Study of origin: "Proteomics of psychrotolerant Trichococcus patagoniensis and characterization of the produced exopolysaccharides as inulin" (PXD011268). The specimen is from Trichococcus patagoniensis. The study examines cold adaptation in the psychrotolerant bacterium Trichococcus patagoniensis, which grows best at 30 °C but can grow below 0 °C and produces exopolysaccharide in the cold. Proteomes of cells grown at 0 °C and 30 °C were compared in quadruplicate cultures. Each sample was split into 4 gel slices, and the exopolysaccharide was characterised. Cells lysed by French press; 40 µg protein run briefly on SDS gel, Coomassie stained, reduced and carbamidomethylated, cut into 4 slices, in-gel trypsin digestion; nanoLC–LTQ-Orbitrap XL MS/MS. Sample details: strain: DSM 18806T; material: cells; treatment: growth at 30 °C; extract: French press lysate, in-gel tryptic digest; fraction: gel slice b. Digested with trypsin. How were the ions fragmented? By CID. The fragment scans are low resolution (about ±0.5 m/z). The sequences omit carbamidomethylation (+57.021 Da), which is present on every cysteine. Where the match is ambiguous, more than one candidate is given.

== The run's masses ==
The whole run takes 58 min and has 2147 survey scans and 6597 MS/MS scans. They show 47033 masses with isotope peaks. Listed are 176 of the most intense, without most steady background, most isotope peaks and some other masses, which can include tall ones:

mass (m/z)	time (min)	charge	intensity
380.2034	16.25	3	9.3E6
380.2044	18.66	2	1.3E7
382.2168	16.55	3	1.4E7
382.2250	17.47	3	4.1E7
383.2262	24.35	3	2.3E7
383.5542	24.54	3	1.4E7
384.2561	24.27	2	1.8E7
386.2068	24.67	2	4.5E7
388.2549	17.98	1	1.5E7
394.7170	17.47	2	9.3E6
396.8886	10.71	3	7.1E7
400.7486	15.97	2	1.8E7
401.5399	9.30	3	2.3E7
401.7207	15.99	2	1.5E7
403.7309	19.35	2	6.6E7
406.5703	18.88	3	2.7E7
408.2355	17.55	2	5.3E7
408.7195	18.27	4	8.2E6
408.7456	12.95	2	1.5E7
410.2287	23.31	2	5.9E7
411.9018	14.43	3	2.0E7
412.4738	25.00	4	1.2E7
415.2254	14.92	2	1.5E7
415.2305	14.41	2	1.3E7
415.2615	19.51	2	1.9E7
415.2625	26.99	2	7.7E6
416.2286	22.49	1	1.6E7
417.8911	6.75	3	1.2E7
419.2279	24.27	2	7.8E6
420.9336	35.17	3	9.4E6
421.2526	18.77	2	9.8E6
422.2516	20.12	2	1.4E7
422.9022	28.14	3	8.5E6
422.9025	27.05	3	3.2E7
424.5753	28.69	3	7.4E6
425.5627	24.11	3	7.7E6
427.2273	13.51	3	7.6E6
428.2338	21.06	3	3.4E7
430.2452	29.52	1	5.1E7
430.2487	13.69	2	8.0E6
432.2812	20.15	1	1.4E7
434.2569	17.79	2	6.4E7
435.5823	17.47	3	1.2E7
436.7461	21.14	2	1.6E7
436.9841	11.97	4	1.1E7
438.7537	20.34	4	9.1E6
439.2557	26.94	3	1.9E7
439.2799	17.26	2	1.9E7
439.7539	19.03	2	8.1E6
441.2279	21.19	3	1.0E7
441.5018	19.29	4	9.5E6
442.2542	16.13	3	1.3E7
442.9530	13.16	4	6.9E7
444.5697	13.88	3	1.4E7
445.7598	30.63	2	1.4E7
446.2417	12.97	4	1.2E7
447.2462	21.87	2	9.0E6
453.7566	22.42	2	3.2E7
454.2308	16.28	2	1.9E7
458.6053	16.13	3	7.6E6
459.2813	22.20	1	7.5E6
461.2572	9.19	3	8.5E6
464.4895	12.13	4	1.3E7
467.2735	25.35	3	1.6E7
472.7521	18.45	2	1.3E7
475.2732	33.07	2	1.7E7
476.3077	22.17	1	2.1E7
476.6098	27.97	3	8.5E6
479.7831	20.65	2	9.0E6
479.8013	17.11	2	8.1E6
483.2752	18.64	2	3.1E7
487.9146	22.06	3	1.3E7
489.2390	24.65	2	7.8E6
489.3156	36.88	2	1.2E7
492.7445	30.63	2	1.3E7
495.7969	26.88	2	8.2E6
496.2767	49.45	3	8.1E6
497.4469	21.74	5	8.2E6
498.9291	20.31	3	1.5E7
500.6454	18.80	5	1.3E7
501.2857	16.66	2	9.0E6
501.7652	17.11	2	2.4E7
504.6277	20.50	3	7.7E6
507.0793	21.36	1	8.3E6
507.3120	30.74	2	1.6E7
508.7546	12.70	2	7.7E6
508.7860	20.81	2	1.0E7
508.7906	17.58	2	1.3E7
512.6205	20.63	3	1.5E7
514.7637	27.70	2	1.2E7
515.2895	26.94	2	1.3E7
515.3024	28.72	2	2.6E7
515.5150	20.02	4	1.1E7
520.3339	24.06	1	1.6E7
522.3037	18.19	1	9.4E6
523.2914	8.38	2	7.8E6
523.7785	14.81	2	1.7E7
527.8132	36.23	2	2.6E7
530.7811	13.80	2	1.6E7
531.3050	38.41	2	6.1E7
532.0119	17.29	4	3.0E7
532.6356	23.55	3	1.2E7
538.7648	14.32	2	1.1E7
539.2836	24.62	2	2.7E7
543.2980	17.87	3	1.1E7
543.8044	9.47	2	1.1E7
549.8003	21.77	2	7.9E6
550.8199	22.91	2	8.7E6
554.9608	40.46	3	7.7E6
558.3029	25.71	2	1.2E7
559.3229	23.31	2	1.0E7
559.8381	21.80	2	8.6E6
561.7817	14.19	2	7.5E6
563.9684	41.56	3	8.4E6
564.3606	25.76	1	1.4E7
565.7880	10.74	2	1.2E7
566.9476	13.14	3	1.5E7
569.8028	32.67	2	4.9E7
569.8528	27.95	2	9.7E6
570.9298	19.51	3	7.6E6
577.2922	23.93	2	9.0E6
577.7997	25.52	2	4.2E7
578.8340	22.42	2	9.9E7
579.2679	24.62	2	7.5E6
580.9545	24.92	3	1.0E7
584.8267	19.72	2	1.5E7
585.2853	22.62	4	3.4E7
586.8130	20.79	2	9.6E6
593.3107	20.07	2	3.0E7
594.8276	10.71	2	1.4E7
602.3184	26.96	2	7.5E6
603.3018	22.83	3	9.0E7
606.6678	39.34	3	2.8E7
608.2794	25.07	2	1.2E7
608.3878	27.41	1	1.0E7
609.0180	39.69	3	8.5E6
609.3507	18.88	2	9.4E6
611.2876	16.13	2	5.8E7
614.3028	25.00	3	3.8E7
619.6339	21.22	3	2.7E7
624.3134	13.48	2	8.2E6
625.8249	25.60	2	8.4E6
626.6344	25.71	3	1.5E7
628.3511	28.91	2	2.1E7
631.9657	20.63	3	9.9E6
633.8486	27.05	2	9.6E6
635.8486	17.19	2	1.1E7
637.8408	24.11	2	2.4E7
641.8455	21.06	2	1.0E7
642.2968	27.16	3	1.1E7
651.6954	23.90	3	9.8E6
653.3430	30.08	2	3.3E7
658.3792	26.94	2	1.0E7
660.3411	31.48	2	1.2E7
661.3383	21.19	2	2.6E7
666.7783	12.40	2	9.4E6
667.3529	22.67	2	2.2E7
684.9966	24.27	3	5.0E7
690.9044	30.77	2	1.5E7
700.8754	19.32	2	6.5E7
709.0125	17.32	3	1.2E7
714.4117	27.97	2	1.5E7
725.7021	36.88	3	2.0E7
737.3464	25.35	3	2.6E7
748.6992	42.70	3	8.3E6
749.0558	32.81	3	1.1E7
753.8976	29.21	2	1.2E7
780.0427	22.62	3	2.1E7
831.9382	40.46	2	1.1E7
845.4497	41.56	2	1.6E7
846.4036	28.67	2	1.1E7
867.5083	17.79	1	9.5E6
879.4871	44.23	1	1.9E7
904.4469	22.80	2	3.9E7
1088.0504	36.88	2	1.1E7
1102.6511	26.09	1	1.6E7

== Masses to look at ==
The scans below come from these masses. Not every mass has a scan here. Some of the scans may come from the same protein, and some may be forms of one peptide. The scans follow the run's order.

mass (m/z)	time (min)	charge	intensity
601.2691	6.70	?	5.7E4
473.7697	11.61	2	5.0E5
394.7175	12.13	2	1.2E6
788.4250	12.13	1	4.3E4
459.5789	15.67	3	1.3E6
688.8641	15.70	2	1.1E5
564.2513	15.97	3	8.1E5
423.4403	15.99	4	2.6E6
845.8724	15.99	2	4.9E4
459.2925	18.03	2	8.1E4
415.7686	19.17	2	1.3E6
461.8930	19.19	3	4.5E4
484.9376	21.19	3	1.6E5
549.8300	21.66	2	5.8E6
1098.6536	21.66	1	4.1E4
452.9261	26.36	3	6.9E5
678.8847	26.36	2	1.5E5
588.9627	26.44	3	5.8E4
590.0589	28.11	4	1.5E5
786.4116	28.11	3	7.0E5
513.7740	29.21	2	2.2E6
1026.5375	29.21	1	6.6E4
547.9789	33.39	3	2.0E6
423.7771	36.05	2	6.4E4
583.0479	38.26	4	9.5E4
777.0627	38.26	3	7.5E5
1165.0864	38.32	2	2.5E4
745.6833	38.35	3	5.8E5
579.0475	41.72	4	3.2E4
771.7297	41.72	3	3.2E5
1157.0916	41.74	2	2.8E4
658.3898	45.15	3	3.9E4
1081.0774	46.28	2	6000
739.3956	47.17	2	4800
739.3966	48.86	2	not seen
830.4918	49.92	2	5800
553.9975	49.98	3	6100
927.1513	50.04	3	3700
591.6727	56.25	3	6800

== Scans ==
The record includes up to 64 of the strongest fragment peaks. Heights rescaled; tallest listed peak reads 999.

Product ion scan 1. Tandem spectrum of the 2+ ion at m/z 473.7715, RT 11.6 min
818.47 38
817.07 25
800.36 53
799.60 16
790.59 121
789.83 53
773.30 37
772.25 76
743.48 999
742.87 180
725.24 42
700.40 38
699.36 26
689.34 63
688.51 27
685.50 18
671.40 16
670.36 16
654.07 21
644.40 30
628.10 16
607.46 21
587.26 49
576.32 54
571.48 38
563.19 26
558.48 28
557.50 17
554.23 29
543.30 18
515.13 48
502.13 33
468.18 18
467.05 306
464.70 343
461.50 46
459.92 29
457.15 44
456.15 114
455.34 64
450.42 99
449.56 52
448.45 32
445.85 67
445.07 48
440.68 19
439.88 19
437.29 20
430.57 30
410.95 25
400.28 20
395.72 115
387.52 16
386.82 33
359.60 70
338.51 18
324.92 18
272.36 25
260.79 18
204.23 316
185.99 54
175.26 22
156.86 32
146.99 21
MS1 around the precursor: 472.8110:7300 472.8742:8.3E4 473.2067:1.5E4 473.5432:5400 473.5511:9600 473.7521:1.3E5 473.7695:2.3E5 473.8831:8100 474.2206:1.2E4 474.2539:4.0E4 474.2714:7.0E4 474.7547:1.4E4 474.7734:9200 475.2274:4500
Peptide call: GVTLRTDGK (firm)
Peak identities: b7 = 743.48, p-H2O++ = 464.70, y2 = 204.23, y7 = 790.59, y7++ = 395.72, y6 = 689.34, y5 = 576.32, b8 = 800.36

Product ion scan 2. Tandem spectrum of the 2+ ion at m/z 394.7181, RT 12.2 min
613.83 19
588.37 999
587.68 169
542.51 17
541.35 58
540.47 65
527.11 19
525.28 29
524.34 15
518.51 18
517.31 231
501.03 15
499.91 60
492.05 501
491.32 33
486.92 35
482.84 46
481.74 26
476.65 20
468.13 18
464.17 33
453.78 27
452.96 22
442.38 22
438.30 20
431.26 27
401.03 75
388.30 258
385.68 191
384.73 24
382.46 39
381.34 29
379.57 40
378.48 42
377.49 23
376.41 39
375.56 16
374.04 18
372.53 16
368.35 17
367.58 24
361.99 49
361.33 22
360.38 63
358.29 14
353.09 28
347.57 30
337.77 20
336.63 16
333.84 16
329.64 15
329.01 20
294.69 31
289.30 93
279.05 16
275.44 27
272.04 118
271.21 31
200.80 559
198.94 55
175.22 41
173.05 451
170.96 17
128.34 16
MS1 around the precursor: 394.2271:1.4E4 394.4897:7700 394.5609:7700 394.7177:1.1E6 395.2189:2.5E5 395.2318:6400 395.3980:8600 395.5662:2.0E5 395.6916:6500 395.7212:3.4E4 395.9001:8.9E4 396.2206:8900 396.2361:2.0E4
Peptide call: SLAEVNR (good)
Peak identities: y5 = 588.37, a2 = 173.05, y3 = 388.30, y4 = 517.31, p-H2O++ = 385.68, b3 or y2-NH3 = 272.04, y2 = 289.30, y1 = 175.22, y2-H2O = 271.21, y4 isotope = 518.51

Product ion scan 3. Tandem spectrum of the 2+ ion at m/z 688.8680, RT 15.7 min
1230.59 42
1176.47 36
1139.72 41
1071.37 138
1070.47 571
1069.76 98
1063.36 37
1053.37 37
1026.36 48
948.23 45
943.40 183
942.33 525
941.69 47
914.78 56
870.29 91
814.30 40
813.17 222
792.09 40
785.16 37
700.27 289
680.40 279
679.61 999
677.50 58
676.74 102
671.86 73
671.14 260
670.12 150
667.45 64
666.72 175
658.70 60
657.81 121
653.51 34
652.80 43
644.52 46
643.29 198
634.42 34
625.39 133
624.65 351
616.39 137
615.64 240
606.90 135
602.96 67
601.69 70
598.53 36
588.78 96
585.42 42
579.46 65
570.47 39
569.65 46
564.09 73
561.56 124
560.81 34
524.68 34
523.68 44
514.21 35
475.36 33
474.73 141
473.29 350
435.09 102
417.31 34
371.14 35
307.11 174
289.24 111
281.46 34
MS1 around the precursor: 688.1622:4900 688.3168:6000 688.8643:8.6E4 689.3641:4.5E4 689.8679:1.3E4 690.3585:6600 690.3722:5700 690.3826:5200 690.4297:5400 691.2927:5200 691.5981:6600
Peptide call: TVLDRDIEKCK (firm)
Peak identities: p-H2O++ = 679.61, b9 = 1070.47, b8 = 942.33, b6 = 700.27, b8 isotope = 943.40, y2 = 307.11, y7++ = 474.73, b9 isotope = 1071.37, y3 = 435.09, y9++ = 588.78, y4 = 564.09, b10 = 1230.59, y8 = 1063.36, b9-NH3 = 1053.37, y9 = 1176.47

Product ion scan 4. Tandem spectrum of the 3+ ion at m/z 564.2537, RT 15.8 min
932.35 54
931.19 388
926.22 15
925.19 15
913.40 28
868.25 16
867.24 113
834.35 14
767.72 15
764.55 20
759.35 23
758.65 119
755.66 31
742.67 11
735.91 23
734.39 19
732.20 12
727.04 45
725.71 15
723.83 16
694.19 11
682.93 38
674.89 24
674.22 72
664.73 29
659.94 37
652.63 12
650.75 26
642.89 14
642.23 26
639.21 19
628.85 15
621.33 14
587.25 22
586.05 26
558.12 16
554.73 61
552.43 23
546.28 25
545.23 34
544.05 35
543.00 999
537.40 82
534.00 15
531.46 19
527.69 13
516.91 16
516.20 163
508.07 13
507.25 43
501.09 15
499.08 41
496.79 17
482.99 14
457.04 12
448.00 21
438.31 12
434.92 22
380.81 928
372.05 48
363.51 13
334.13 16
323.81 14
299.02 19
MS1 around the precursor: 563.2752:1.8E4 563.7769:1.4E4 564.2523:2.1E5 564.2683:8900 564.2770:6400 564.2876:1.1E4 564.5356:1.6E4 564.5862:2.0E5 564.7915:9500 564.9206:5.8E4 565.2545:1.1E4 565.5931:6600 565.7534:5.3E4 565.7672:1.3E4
Peptide call: YYAM(ox)DRDNRWER (firm)
Peak identities: y5++ = 380.81, b7 = 931.19, y7++ = 516.20, b11++ = 758.65, b7 isotope = 932.35, y10++ = 682.93

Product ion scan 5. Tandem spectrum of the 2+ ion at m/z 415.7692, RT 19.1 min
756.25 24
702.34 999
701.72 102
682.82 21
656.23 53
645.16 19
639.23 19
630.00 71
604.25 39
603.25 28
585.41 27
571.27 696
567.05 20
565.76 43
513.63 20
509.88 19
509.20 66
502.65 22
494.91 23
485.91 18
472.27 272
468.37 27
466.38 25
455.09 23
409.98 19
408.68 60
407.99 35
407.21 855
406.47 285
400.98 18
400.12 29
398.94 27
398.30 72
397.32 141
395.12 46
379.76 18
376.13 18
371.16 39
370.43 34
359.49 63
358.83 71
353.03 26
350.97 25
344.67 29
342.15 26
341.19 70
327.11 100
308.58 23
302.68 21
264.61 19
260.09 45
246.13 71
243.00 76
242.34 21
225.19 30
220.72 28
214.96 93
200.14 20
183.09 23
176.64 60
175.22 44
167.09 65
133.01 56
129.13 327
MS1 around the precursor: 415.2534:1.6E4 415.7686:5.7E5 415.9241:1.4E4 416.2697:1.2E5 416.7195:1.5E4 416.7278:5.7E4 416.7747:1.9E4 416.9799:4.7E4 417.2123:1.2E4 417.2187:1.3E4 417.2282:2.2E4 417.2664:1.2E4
Peptide call: KMVILAR (firm)
Peak identities: y6 = 702.34, y5 = 571.27, p-H2O++ = 406.47, y4 or b4 = 472.27, b2-NH3 = 243.00, y2 = 246.13, b6 = 656.23, b2 = 260.09, y1 = 175.22, b5 = 585.41

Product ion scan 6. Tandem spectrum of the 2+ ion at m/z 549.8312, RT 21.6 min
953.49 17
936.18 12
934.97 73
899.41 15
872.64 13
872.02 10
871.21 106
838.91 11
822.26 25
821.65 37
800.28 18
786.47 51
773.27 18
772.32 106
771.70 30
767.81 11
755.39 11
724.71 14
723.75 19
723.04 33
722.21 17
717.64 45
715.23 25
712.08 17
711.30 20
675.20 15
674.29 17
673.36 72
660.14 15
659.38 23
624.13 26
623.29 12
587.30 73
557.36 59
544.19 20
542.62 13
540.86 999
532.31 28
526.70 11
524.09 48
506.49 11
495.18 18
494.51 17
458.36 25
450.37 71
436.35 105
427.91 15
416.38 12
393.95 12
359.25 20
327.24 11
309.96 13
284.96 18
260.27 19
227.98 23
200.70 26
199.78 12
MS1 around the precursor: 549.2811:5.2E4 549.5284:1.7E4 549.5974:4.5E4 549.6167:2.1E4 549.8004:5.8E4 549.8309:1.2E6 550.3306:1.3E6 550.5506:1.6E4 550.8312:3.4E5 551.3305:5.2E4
Peptide call: QVVGQEVVIK (firm)
Peak identities: p-H2O++ = 540.86, y7 = 772.32, y8 = 871.21, y8++ = 436.35, y5 = 587.30, b6-NH3 = 624.13, y6 = 715.23, b8-NH3 = 822.26, y4 = 458.36, b2 = 227.98, y7 isotope = 773.27, y8 isotope = 872.02

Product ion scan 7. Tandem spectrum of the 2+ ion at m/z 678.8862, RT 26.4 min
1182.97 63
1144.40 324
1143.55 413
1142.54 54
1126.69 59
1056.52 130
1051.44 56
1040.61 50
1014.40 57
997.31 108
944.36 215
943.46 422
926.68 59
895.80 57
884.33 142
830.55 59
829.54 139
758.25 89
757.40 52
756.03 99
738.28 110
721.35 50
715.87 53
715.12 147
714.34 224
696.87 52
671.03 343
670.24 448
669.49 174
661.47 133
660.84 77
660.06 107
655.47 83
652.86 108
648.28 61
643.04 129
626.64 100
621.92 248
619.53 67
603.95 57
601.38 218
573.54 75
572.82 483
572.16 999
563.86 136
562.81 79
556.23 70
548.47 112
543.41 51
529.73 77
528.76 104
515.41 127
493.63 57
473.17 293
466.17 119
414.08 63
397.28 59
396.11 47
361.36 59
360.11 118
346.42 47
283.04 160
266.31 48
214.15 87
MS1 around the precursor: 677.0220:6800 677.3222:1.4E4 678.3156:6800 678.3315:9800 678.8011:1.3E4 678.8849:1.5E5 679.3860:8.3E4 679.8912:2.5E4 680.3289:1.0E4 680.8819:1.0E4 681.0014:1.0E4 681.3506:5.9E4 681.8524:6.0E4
Peptide call: NVSINDIKLANR (firm)
Peak identities: y10++ = 572.16, p-H2O++ = 670.24, y8 = 943.46, y10 = 1143.55, y10 isotope = 1144.40, y4 = 473.17, y11++ = 621.92, y6 = 714.34, y5 = 601.38, y8 isotope = 944.36, b3-H2O = 283.04, b8 = 884.33, y7 = 829.54, y9 = 1056.52, y3 = 360.11, b7-H2O = 738.28, y9++ = 528.76, b2 = 214.15, b4 = 414.08, y7 isotope = 830.55, b10-NH3 = 1051.44, a10 = 1040.61, b4-H2O = 396.11

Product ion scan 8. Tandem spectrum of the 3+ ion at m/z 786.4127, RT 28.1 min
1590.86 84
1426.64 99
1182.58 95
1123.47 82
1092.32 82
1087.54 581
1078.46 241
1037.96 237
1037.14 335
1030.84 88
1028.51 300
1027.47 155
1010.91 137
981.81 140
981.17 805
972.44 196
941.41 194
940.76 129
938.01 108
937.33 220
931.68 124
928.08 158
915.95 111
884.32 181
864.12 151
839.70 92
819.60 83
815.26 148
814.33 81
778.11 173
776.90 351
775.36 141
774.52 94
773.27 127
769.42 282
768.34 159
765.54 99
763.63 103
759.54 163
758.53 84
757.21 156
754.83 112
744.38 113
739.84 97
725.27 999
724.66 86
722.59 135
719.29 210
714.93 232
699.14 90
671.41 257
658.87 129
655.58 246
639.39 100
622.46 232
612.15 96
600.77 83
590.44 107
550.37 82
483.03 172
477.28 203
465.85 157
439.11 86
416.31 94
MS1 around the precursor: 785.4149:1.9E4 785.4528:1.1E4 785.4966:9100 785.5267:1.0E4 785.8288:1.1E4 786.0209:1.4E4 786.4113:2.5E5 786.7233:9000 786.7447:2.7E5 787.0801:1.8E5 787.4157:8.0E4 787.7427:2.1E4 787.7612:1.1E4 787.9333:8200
Peptide call: AIVLSM(ox)TPAERENPELLSQSR (firm)
Peak identities: y19+++ = 725.27, y17++ = 981.17, y19++ = 1087.54, y18++ = 1037.14, y18-H2O++ = 1028.51, b13++ = 714.93, y16++ = 937.33, y4 = 477.28, b17++ = 941.41, b16++ = 884.32, y15++ = 864.12, y5 = 590.44, b14++ = 763.63, b20++ = 1092.32

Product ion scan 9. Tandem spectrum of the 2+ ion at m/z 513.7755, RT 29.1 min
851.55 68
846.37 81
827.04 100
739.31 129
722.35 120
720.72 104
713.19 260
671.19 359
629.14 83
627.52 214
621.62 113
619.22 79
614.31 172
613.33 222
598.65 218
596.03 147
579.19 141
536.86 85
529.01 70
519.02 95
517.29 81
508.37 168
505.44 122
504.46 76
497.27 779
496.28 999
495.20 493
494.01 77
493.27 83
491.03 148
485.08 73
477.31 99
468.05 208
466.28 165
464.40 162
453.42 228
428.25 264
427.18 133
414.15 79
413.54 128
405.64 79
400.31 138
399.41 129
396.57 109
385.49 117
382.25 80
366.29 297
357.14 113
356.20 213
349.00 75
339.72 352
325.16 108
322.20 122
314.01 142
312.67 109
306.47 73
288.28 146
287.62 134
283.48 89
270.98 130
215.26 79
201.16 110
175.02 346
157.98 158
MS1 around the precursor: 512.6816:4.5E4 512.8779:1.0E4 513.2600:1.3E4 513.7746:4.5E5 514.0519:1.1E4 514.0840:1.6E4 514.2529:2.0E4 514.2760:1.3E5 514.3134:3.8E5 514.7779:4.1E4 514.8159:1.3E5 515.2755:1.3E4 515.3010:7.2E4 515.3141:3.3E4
Peptide call: GLNAYGYLR (firm)
Peak identities: y5 = 671.19, y1 = 175.02, b4 = 356.20, y4 = 508.37, y2 = 288.28, b7 = 739.31, b7-NH3 = 722.35

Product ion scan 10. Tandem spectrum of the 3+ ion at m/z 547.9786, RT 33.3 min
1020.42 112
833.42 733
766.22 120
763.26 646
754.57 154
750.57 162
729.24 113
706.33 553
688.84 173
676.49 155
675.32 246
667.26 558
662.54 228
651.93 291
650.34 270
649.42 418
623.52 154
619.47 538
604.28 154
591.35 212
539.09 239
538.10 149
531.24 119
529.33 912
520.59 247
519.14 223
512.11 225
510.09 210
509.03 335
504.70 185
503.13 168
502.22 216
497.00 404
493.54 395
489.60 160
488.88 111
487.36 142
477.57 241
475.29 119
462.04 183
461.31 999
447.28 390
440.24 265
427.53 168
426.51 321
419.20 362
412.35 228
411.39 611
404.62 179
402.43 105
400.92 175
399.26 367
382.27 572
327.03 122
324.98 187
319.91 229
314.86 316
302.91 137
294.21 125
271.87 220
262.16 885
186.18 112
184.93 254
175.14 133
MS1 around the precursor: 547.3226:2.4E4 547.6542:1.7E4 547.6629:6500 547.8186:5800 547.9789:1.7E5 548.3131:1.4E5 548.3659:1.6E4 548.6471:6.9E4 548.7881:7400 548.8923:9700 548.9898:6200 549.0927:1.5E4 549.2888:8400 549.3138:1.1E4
Peptide call: IAKPEQVINPVFMR (firm)
Peak identities: y6 = 763.26, b6 = 667.26, y5 = 649.42, b9++ = 497.00, b8++ = 440.24, b2 = 184.93, b5 = 539.09, y1 = 175.14, b7 = 766.22, y12++ = 729.24

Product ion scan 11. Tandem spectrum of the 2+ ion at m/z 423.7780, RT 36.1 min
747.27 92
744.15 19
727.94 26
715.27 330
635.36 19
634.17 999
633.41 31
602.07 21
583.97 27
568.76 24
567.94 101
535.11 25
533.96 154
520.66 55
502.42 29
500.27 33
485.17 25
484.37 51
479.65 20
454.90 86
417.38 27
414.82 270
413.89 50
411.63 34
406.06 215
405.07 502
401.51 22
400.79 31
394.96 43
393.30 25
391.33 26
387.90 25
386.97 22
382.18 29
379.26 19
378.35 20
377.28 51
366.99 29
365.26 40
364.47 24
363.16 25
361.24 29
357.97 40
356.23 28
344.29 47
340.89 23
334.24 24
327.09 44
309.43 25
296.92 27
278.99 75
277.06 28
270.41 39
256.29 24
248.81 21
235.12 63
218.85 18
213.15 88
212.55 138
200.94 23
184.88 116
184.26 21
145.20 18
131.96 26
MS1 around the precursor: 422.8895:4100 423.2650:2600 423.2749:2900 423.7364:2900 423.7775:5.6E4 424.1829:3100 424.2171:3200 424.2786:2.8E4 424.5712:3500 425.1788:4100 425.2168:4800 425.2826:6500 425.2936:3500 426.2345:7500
Peptide call: VINKIFL (firm)
Peak identities: y5 = 634.17, b6 = 715.27, p-H2O++ = 414.82, a2 = 184.88, b5 = 567.94, y6 = 747.27, b2 = 213.15, b4 = 454.90, y2 = 278.99, b3 = 327.09, y1 = 131.96, b5 isotope = 568.76, y5 isotope = 635.36

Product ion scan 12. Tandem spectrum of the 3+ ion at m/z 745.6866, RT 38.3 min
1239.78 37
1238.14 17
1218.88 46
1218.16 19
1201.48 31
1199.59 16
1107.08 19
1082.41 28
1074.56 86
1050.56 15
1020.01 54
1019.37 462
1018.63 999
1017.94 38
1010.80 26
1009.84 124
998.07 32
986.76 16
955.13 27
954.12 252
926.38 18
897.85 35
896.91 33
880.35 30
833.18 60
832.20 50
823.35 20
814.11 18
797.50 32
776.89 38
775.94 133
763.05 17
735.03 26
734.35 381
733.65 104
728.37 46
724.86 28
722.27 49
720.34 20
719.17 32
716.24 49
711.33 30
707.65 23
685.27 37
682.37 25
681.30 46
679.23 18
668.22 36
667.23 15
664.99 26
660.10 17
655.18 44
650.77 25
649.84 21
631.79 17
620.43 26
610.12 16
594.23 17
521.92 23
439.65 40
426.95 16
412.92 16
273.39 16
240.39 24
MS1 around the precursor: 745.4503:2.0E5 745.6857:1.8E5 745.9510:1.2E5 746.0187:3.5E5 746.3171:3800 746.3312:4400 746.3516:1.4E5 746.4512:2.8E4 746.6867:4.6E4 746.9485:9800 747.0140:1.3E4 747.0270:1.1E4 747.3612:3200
Peptide call: AQENEIIQAMEDNDDMKLK (firm)
Peak identities: y17++ = 1018.63, y16++ = 954.12, y13++ = 775.94, y17-H2O++ or y17-NH3++ = 1009.84, b6 = 685.27, b6-NH3 = 668.22, y15++ = 896.91, y18++ = 1082.41

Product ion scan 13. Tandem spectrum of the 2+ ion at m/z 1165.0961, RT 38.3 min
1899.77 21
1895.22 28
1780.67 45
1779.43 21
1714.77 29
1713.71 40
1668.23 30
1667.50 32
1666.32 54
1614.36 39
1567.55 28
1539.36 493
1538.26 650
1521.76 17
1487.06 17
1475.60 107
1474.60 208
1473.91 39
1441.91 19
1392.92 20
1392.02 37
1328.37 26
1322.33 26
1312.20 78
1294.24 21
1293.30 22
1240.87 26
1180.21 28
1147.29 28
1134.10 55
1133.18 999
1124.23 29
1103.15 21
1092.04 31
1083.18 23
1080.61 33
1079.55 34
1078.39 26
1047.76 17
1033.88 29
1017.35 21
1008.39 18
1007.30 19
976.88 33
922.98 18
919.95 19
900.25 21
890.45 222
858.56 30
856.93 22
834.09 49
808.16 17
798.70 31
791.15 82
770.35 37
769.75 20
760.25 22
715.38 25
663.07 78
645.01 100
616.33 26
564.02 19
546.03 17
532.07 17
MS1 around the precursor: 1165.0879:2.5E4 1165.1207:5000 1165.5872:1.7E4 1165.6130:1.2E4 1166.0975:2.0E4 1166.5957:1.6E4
Peptide call: VATYDLKPEM(ox)SAYEVGEALVK (firm)
Peak identities: y14 = 1538.26, y14 isotope = 1539.36, y16++ = 890.45, b6-H2O = 645.01, b7 = 791.15, b6 = 663.07, b15 = 1713.71, b14 = 1614.36, b15 isotope = 1714.77, y10 = 1078.39, b12 = 1322.33, y6 = 616.33, y7 = 715.38, b17 = 1899.77, b9 = 1017.35, y9 = 1007.30

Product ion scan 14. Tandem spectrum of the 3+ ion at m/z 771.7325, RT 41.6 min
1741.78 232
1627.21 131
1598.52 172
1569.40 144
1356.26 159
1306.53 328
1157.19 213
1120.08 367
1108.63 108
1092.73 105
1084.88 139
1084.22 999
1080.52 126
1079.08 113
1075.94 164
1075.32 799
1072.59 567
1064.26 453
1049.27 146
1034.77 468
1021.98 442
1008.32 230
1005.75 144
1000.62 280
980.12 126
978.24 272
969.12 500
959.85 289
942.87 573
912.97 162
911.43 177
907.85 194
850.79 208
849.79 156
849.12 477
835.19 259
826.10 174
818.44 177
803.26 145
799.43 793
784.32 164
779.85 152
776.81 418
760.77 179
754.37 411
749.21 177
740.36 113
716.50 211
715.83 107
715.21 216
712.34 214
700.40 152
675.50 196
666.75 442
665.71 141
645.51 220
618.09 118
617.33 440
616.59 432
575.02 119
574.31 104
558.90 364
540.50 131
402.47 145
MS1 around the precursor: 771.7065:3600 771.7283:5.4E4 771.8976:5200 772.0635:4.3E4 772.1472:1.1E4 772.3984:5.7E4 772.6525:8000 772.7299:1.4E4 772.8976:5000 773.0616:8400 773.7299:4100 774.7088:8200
Peptide call: VATYDLKPEMSAYEVGEALVK (firm)
Peak identities: b20++ = 1084.22, b17++ = 942.87, b18-H2O++ = 969.12, b15++ = 849.12, b19++ = 1034.77, y18++ = 1021.98, b12 = 1306.53, b18++ = 978.24, y7 or y19+++ = 715.21, y15++ = 826.10, b14 = 1598.52

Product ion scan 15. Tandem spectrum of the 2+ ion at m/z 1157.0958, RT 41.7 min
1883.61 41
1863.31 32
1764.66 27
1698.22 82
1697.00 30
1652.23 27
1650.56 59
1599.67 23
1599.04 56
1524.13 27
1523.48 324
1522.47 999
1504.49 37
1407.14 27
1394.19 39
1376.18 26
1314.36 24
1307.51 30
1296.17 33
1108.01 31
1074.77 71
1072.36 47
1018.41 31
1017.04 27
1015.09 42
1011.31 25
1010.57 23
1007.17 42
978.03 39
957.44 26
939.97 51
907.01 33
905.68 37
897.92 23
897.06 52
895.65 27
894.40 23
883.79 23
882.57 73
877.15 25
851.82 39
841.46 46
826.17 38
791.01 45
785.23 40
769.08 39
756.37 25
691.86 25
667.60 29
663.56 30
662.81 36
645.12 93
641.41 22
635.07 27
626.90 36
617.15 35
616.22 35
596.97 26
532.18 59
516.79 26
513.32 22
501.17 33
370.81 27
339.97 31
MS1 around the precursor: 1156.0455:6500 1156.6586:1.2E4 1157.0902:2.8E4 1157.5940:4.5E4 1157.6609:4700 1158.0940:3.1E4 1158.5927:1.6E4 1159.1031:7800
Against scan 13, the neutral mass is about 16.00 Da lighter. Recurring here: scan 13's y6 and y9. Shifted by that mass: that scan's b17 to 1883.61, y14 to 1522.47.
Peptide call: VATYDLKPEMSAYEVGEALVK (firm)
Peak identities: y14 = 1522.47, y14 isotope = 1523.48, b6-H2O = 645.12, b5-H2O = 532.18, y15 = 1650.56, y17++ = 939.97, y9 = 1007.17, b17 = 1883.61, y14-H2O = 1504.49, y6 = 616.22, a6 = 635.07

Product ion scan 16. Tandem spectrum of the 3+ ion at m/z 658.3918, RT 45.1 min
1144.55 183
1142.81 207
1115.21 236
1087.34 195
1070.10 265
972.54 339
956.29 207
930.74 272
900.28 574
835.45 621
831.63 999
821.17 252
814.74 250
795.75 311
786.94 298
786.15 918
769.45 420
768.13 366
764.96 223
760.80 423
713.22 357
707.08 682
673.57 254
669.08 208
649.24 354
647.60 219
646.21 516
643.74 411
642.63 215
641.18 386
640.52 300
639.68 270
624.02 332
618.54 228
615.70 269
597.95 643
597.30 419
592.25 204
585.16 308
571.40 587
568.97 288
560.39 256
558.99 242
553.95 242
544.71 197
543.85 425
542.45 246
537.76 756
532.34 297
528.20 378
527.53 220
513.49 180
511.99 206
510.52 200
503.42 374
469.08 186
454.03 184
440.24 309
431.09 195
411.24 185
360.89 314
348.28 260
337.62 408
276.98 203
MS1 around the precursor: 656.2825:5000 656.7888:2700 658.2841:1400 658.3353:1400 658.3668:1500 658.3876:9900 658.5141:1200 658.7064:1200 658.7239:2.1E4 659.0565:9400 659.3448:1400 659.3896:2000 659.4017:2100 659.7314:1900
Peptide call: ANKIYVGLLGLGTIGTGVAR (good)
Peak identities: y9 = 831.63, b19++ = 900.28, y5 = 503.42, b9 = 972.54, y6 = 560.39, y7 = 673.57, y6-H2O = 542.45, b11 = 1142.81

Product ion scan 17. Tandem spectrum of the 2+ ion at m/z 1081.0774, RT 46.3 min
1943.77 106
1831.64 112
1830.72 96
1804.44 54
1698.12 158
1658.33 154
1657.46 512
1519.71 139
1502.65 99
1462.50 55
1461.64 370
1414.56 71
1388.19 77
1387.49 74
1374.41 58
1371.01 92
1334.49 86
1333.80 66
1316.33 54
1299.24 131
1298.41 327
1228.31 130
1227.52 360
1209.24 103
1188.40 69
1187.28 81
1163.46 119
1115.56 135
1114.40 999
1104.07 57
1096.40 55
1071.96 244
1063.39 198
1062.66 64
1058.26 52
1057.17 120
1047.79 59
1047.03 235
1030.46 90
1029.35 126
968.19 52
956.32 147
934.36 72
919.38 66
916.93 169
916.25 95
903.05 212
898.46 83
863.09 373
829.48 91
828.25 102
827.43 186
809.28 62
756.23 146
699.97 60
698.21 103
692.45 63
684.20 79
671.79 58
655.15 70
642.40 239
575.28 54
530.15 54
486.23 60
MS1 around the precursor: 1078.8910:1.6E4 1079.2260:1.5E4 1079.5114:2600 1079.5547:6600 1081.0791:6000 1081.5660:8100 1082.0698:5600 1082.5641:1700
Peptide call: QLDFPVYALGTEANPVDIAK (good)
Peak identities: y11 = 1114.40, y16 = 1657.46, b7 = 863.09, y14 = 1461.64, y12 = 1227.52, y13 = 1298.41, p-H2O++ = 1071.96, y6 = 642.40, y17++ = 903.05, y8 = 827.43, y16 isotope = 1658.33, y9 = 956.32, y7 = 756.23, b14 = 1519.71, y11 isotope = 1115.56, y13 isotope = 1299.24, b9-H2O = 1029.35, y10 = 1057.17, b17 isotope = 1831.64, b18 = 1943.77, y8 isotope = 828.25, b14-NH3 = 1502.65, b17 = 1830.72, b8-H2O = 916.25, b12 = 1334.49, b11-H2O = 1187.28, b13-H2O = 1387.49, b8 = 934.36, y8-H2O = 809.28, b4-H2O = 486.23, b6 = 699.97, y14 isotope = 1462.50, y11-H2O = 1096.40, b12-H2O = 1316.33, y10 isotope = 1058.26

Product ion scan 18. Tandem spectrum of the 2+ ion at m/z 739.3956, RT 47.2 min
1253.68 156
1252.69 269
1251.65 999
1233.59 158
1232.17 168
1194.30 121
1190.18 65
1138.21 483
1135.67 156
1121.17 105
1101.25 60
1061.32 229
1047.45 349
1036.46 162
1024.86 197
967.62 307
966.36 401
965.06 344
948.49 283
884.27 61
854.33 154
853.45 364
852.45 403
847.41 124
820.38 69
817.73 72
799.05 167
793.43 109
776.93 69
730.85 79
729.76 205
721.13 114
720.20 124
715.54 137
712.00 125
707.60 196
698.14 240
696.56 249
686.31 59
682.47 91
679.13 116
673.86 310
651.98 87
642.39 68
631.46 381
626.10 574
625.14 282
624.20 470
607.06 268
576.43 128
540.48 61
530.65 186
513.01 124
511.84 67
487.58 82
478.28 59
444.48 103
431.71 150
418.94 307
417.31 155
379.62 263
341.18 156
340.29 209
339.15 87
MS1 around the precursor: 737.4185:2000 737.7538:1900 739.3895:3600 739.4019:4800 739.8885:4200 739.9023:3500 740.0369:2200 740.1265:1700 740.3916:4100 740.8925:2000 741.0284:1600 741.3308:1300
Peptide call: ILGM(ox)GDLMTLIER (good)
Peak identities: y11 = 1251.65, y5 = 631.46, y9 = 1047.45, b9 = 948.49, y11 isotope = 1252.69, y11-H2O = 1233.59, y3 = 417.31, b8 = 847.41

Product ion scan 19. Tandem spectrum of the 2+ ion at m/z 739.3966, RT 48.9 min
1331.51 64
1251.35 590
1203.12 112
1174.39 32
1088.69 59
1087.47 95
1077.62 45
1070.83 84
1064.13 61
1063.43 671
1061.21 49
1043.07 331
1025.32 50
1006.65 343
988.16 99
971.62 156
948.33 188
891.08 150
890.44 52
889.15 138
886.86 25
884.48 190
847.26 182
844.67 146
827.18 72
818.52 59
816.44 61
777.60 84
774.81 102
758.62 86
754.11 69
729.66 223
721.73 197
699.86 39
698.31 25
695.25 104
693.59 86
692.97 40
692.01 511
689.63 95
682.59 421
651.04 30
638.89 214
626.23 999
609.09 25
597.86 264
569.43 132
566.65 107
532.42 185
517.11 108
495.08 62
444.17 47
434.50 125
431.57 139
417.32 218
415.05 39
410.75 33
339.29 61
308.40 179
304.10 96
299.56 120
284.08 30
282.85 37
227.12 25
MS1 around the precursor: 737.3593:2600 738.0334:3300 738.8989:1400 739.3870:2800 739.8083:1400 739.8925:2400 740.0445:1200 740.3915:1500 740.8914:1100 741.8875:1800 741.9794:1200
The same precursor as scan 18, but 2 min later. A modification may sit on another residue here, which would move the fragments between the two sites. The peaks in common include scan 18's b8, b9, y3 and y11.
Peptide call: ILGMGDLM(ox)TLIER (firm)
Peak identities: y11++ = 626.23, y9 = 1063.43, y11 = 1251.35, y12++ = 682.59, y8 = 1006.65, y10++ = 597.86, y3 = 417.32, b9 = 948.33, y9++ = 532.42, b8 = 847.26, y2 = 304.10, a5 = 444.17, b4 = 415.05, b11 = 1174.39, b2 = 227.12

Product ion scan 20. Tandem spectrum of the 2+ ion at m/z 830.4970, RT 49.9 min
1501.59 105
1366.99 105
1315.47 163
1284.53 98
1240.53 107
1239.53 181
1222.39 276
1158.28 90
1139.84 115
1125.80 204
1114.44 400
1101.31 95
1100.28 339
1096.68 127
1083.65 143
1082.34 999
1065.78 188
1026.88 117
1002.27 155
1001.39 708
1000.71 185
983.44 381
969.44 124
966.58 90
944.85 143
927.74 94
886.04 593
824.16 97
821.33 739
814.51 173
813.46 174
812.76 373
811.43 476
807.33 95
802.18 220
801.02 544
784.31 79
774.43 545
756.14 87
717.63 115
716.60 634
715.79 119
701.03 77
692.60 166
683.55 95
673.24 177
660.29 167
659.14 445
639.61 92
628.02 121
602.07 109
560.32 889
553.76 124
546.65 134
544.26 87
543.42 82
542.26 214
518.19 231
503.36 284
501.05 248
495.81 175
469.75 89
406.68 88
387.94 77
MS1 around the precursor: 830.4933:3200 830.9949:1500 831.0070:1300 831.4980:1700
Against scan 16, this peptide measures about 313.17 Da lighter. The peaks in common include scan 16's y5, y6 and y7. Shifted by that mass: that scan's b9 to 659.14 (b6 here).
Peptide call: IYVGLLGLGTIGTGVAR (firm)
Peak identities: y6 = 560.32, p-H2O++ = 821.33, y11 = 1001.39, y8 = 774.43, b8-H2O = 811.43, b6 = 659.14, y12 = 1114.44, b11 = 1100.28, y5 = 503.36, y11++ = 501.05, a5 = 518.19, y7 = 673.24, b6 isotope = 660.29, y15++ = 692.60, b14 = 1315.47, y11 isotope = 1002.27, b10-H2O = 969.44, y14 = 1284.53, b11 isotope = 1101.31, y8++ = 387.94

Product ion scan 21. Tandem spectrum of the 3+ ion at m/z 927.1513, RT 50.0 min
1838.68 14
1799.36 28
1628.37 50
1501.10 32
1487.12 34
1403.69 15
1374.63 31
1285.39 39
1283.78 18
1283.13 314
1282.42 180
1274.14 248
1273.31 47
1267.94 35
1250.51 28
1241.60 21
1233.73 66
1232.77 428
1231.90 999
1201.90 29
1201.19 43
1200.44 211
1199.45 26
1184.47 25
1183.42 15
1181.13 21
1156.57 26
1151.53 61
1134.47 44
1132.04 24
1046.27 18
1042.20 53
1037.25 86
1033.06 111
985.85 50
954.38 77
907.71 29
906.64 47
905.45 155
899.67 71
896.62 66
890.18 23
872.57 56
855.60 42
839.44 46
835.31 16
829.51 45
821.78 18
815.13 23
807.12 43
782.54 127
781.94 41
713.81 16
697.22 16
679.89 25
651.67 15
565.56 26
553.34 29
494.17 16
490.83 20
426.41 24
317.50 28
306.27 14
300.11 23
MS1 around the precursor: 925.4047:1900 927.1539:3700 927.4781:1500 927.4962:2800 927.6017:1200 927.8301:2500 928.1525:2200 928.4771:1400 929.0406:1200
Peptide call: SKTPVAIIILDGFGWRNEM(ox)M(ox)GNAVK (firm)
Peak identities: b22++ or y22++ = 1231.90, y23++ = 1283.13, y23-NH3++ or y23-H2O++ = 1274.14, b9-H2O = 905.45, y7 or a8 = 782.54, y18-H2O++ = 1033.06, b11 = 1151.53, y18++ = 1042.20, b9-H2O isotope = 906.64, y23+++ = 855.60, b7 = 697.22

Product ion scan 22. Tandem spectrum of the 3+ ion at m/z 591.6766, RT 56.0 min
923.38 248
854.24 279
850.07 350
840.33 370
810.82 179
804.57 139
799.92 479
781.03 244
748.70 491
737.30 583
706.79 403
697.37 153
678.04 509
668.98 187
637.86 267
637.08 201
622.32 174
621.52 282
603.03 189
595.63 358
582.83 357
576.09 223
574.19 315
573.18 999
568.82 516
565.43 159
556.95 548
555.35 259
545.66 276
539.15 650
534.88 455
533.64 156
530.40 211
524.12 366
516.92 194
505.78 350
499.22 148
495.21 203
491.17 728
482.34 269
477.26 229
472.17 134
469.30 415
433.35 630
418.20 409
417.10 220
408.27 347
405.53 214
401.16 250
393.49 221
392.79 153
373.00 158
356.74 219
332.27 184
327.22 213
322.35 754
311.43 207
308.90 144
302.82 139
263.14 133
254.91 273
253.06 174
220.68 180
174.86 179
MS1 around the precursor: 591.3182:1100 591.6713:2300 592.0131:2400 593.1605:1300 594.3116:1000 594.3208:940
Peptide call: SKTPVAIIILDGFGWR (firm)
Peak identities: y9++ = 539.15, y6 = 737.30, b15++ = 799.92, y3 = 418.20, b14++ = 706.79, y10++ = 595.63, y8++ = 482.34, y3-NH3 = 401.16, b9 = 923.38, b5-H2O = 495.21, y4 = 565.43, b7 = 697.37

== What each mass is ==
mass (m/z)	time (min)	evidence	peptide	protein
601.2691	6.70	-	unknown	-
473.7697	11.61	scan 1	GVTLRTDGK	gpmI
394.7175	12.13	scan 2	SLAEVNR	ffh
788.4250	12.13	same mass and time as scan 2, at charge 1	SLAEVNR	ffh
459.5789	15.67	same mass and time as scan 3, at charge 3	TVLDRDIEKCK	Homoserine dehydrogenase (A0A2T5IR10)
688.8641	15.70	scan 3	TVLDRDIEKCK	Homoserine dehydrogenase (A0A2T5IR10)
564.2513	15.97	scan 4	YYAM(ox)DRDNRWER	gpmI
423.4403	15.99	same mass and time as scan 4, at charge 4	YYAM(ox)DRDNRWER	gpmI
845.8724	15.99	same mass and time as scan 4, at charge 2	YYAM(ox)DRDNRWER	gpmI
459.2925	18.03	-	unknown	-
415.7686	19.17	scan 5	KMVILAR	Homoserine dehydrogenase (A0A2T5IR10)
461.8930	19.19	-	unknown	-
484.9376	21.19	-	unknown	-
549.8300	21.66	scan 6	QVVGQEVVIK	Homoserine dehydrogenase (A0A2T5IR10)
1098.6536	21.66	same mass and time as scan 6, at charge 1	QVVGQEVVIK	Homoserine dehydrogenase (A0A2T5IR10)
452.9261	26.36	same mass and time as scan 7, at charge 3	NVSINDIKLANR	Homoserine dehydrogenase (A0A2T5IR10)
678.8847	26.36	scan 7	NVSINDIKLANR	Homoserine dehydrogenase (A0A2T5IR10)
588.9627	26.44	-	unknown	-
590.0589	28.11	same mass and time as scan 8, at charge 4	AIVLSM(ox)TPAERENPELLSQSR	ffh
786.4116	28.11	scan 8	AIVLSM(ox)TPAERENPELLSQSR	ffh
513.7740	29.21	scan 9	GLNAYGYLR	prfB
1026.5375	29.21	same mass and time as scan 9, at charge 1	GLNAYGYLR	prfB
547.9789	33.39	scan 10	IAKPEQVINPVFMR	Homoserine dehydrogenase (A0A2T5IR10)
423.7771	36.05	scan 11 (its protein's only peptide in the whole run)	VINKIFL	Putative AlkP superfamily pyrophosphatase or phosphodiesterase (A0A2T5IN20) (rests on one peptide)
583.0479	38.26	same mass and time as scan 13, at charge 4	VATYDLKPEM(ox)SAYEVGEALVK	gpmI
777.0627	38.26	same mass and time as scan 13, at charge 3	VATYDLKPEM(ox)SAYEVGEALVK	gpmI
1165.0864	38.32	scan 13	VATYDLKPEM(ox)SAYEVGEALVK	gpmI
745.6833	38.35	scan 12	AQENEIIQAMEDNDDMKLK	Homoserine dehydrogenase (A0A2T5IR10)
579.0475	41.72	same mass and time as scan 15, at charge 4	VATYDLKPEMSAYEVGEALVK	gpmI
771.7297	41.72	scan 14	VATYDLKPEMSAYEVGEALVK	gpmI
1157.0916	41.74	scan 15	VATYDLKPEMSAYEVGEALVK	gpmI
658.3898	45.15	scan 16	ANKIYVGLLGLGTIGTGVAR	Homoserine dehydrogenase (A0A2T5IR10)
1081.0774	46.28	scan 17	QLDFPVYALGTEANPVDIAK	ffh
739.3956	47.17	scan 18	ILGM(ox)GDLMTLIER	ffh
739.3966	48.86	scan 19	ILGMGDLM(ox)TLIER	ffh
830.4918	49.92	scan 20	IYVGLLGLGTIGTGVAR	Homoserine dehydrogenase (A0A2T5IR10)
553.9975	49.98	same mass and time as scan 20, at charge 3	IYVGLLGLGTIGTGVAR	Homoserine dehydrogenase (A0A2T5IR10)
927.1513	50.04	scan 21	SKTPVAIIILDGFGWRNEM(ox)M(ox)GNAVK	gpmI
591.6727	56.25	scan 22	SKTPVAIIILDGFGWR	gpmI

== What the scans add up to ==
- Scans 1, 4, 13, 14, 15, 21 and 22: 5 peptides of 2,3-bisphosphoglycerate-independent phosphoglycerate mutase (gpmI, A0A2T5IN72). These scans cover residues 2-26, 186-197, 363-383 and 473-481 of its 510 residues.
- Scans 2, 8, 17, 18 and 19: 4 peptides of Signal recognition particle protein (ffh, A0A2T5IAF9). These scans cover residues 155-174, 295-307, 378-398 and 409-415 of its 470 residues.
- Scans 3, 5, 6, 7, 10, 12, 16 and 20: 8 peptides of Homoserine dehydrogenase (C8U37_10196, A0A2T5IR10). These scans cover residues 2-21, 32-52, 206-212, 232-243, 341-354 and 403-421 of its 429 residues.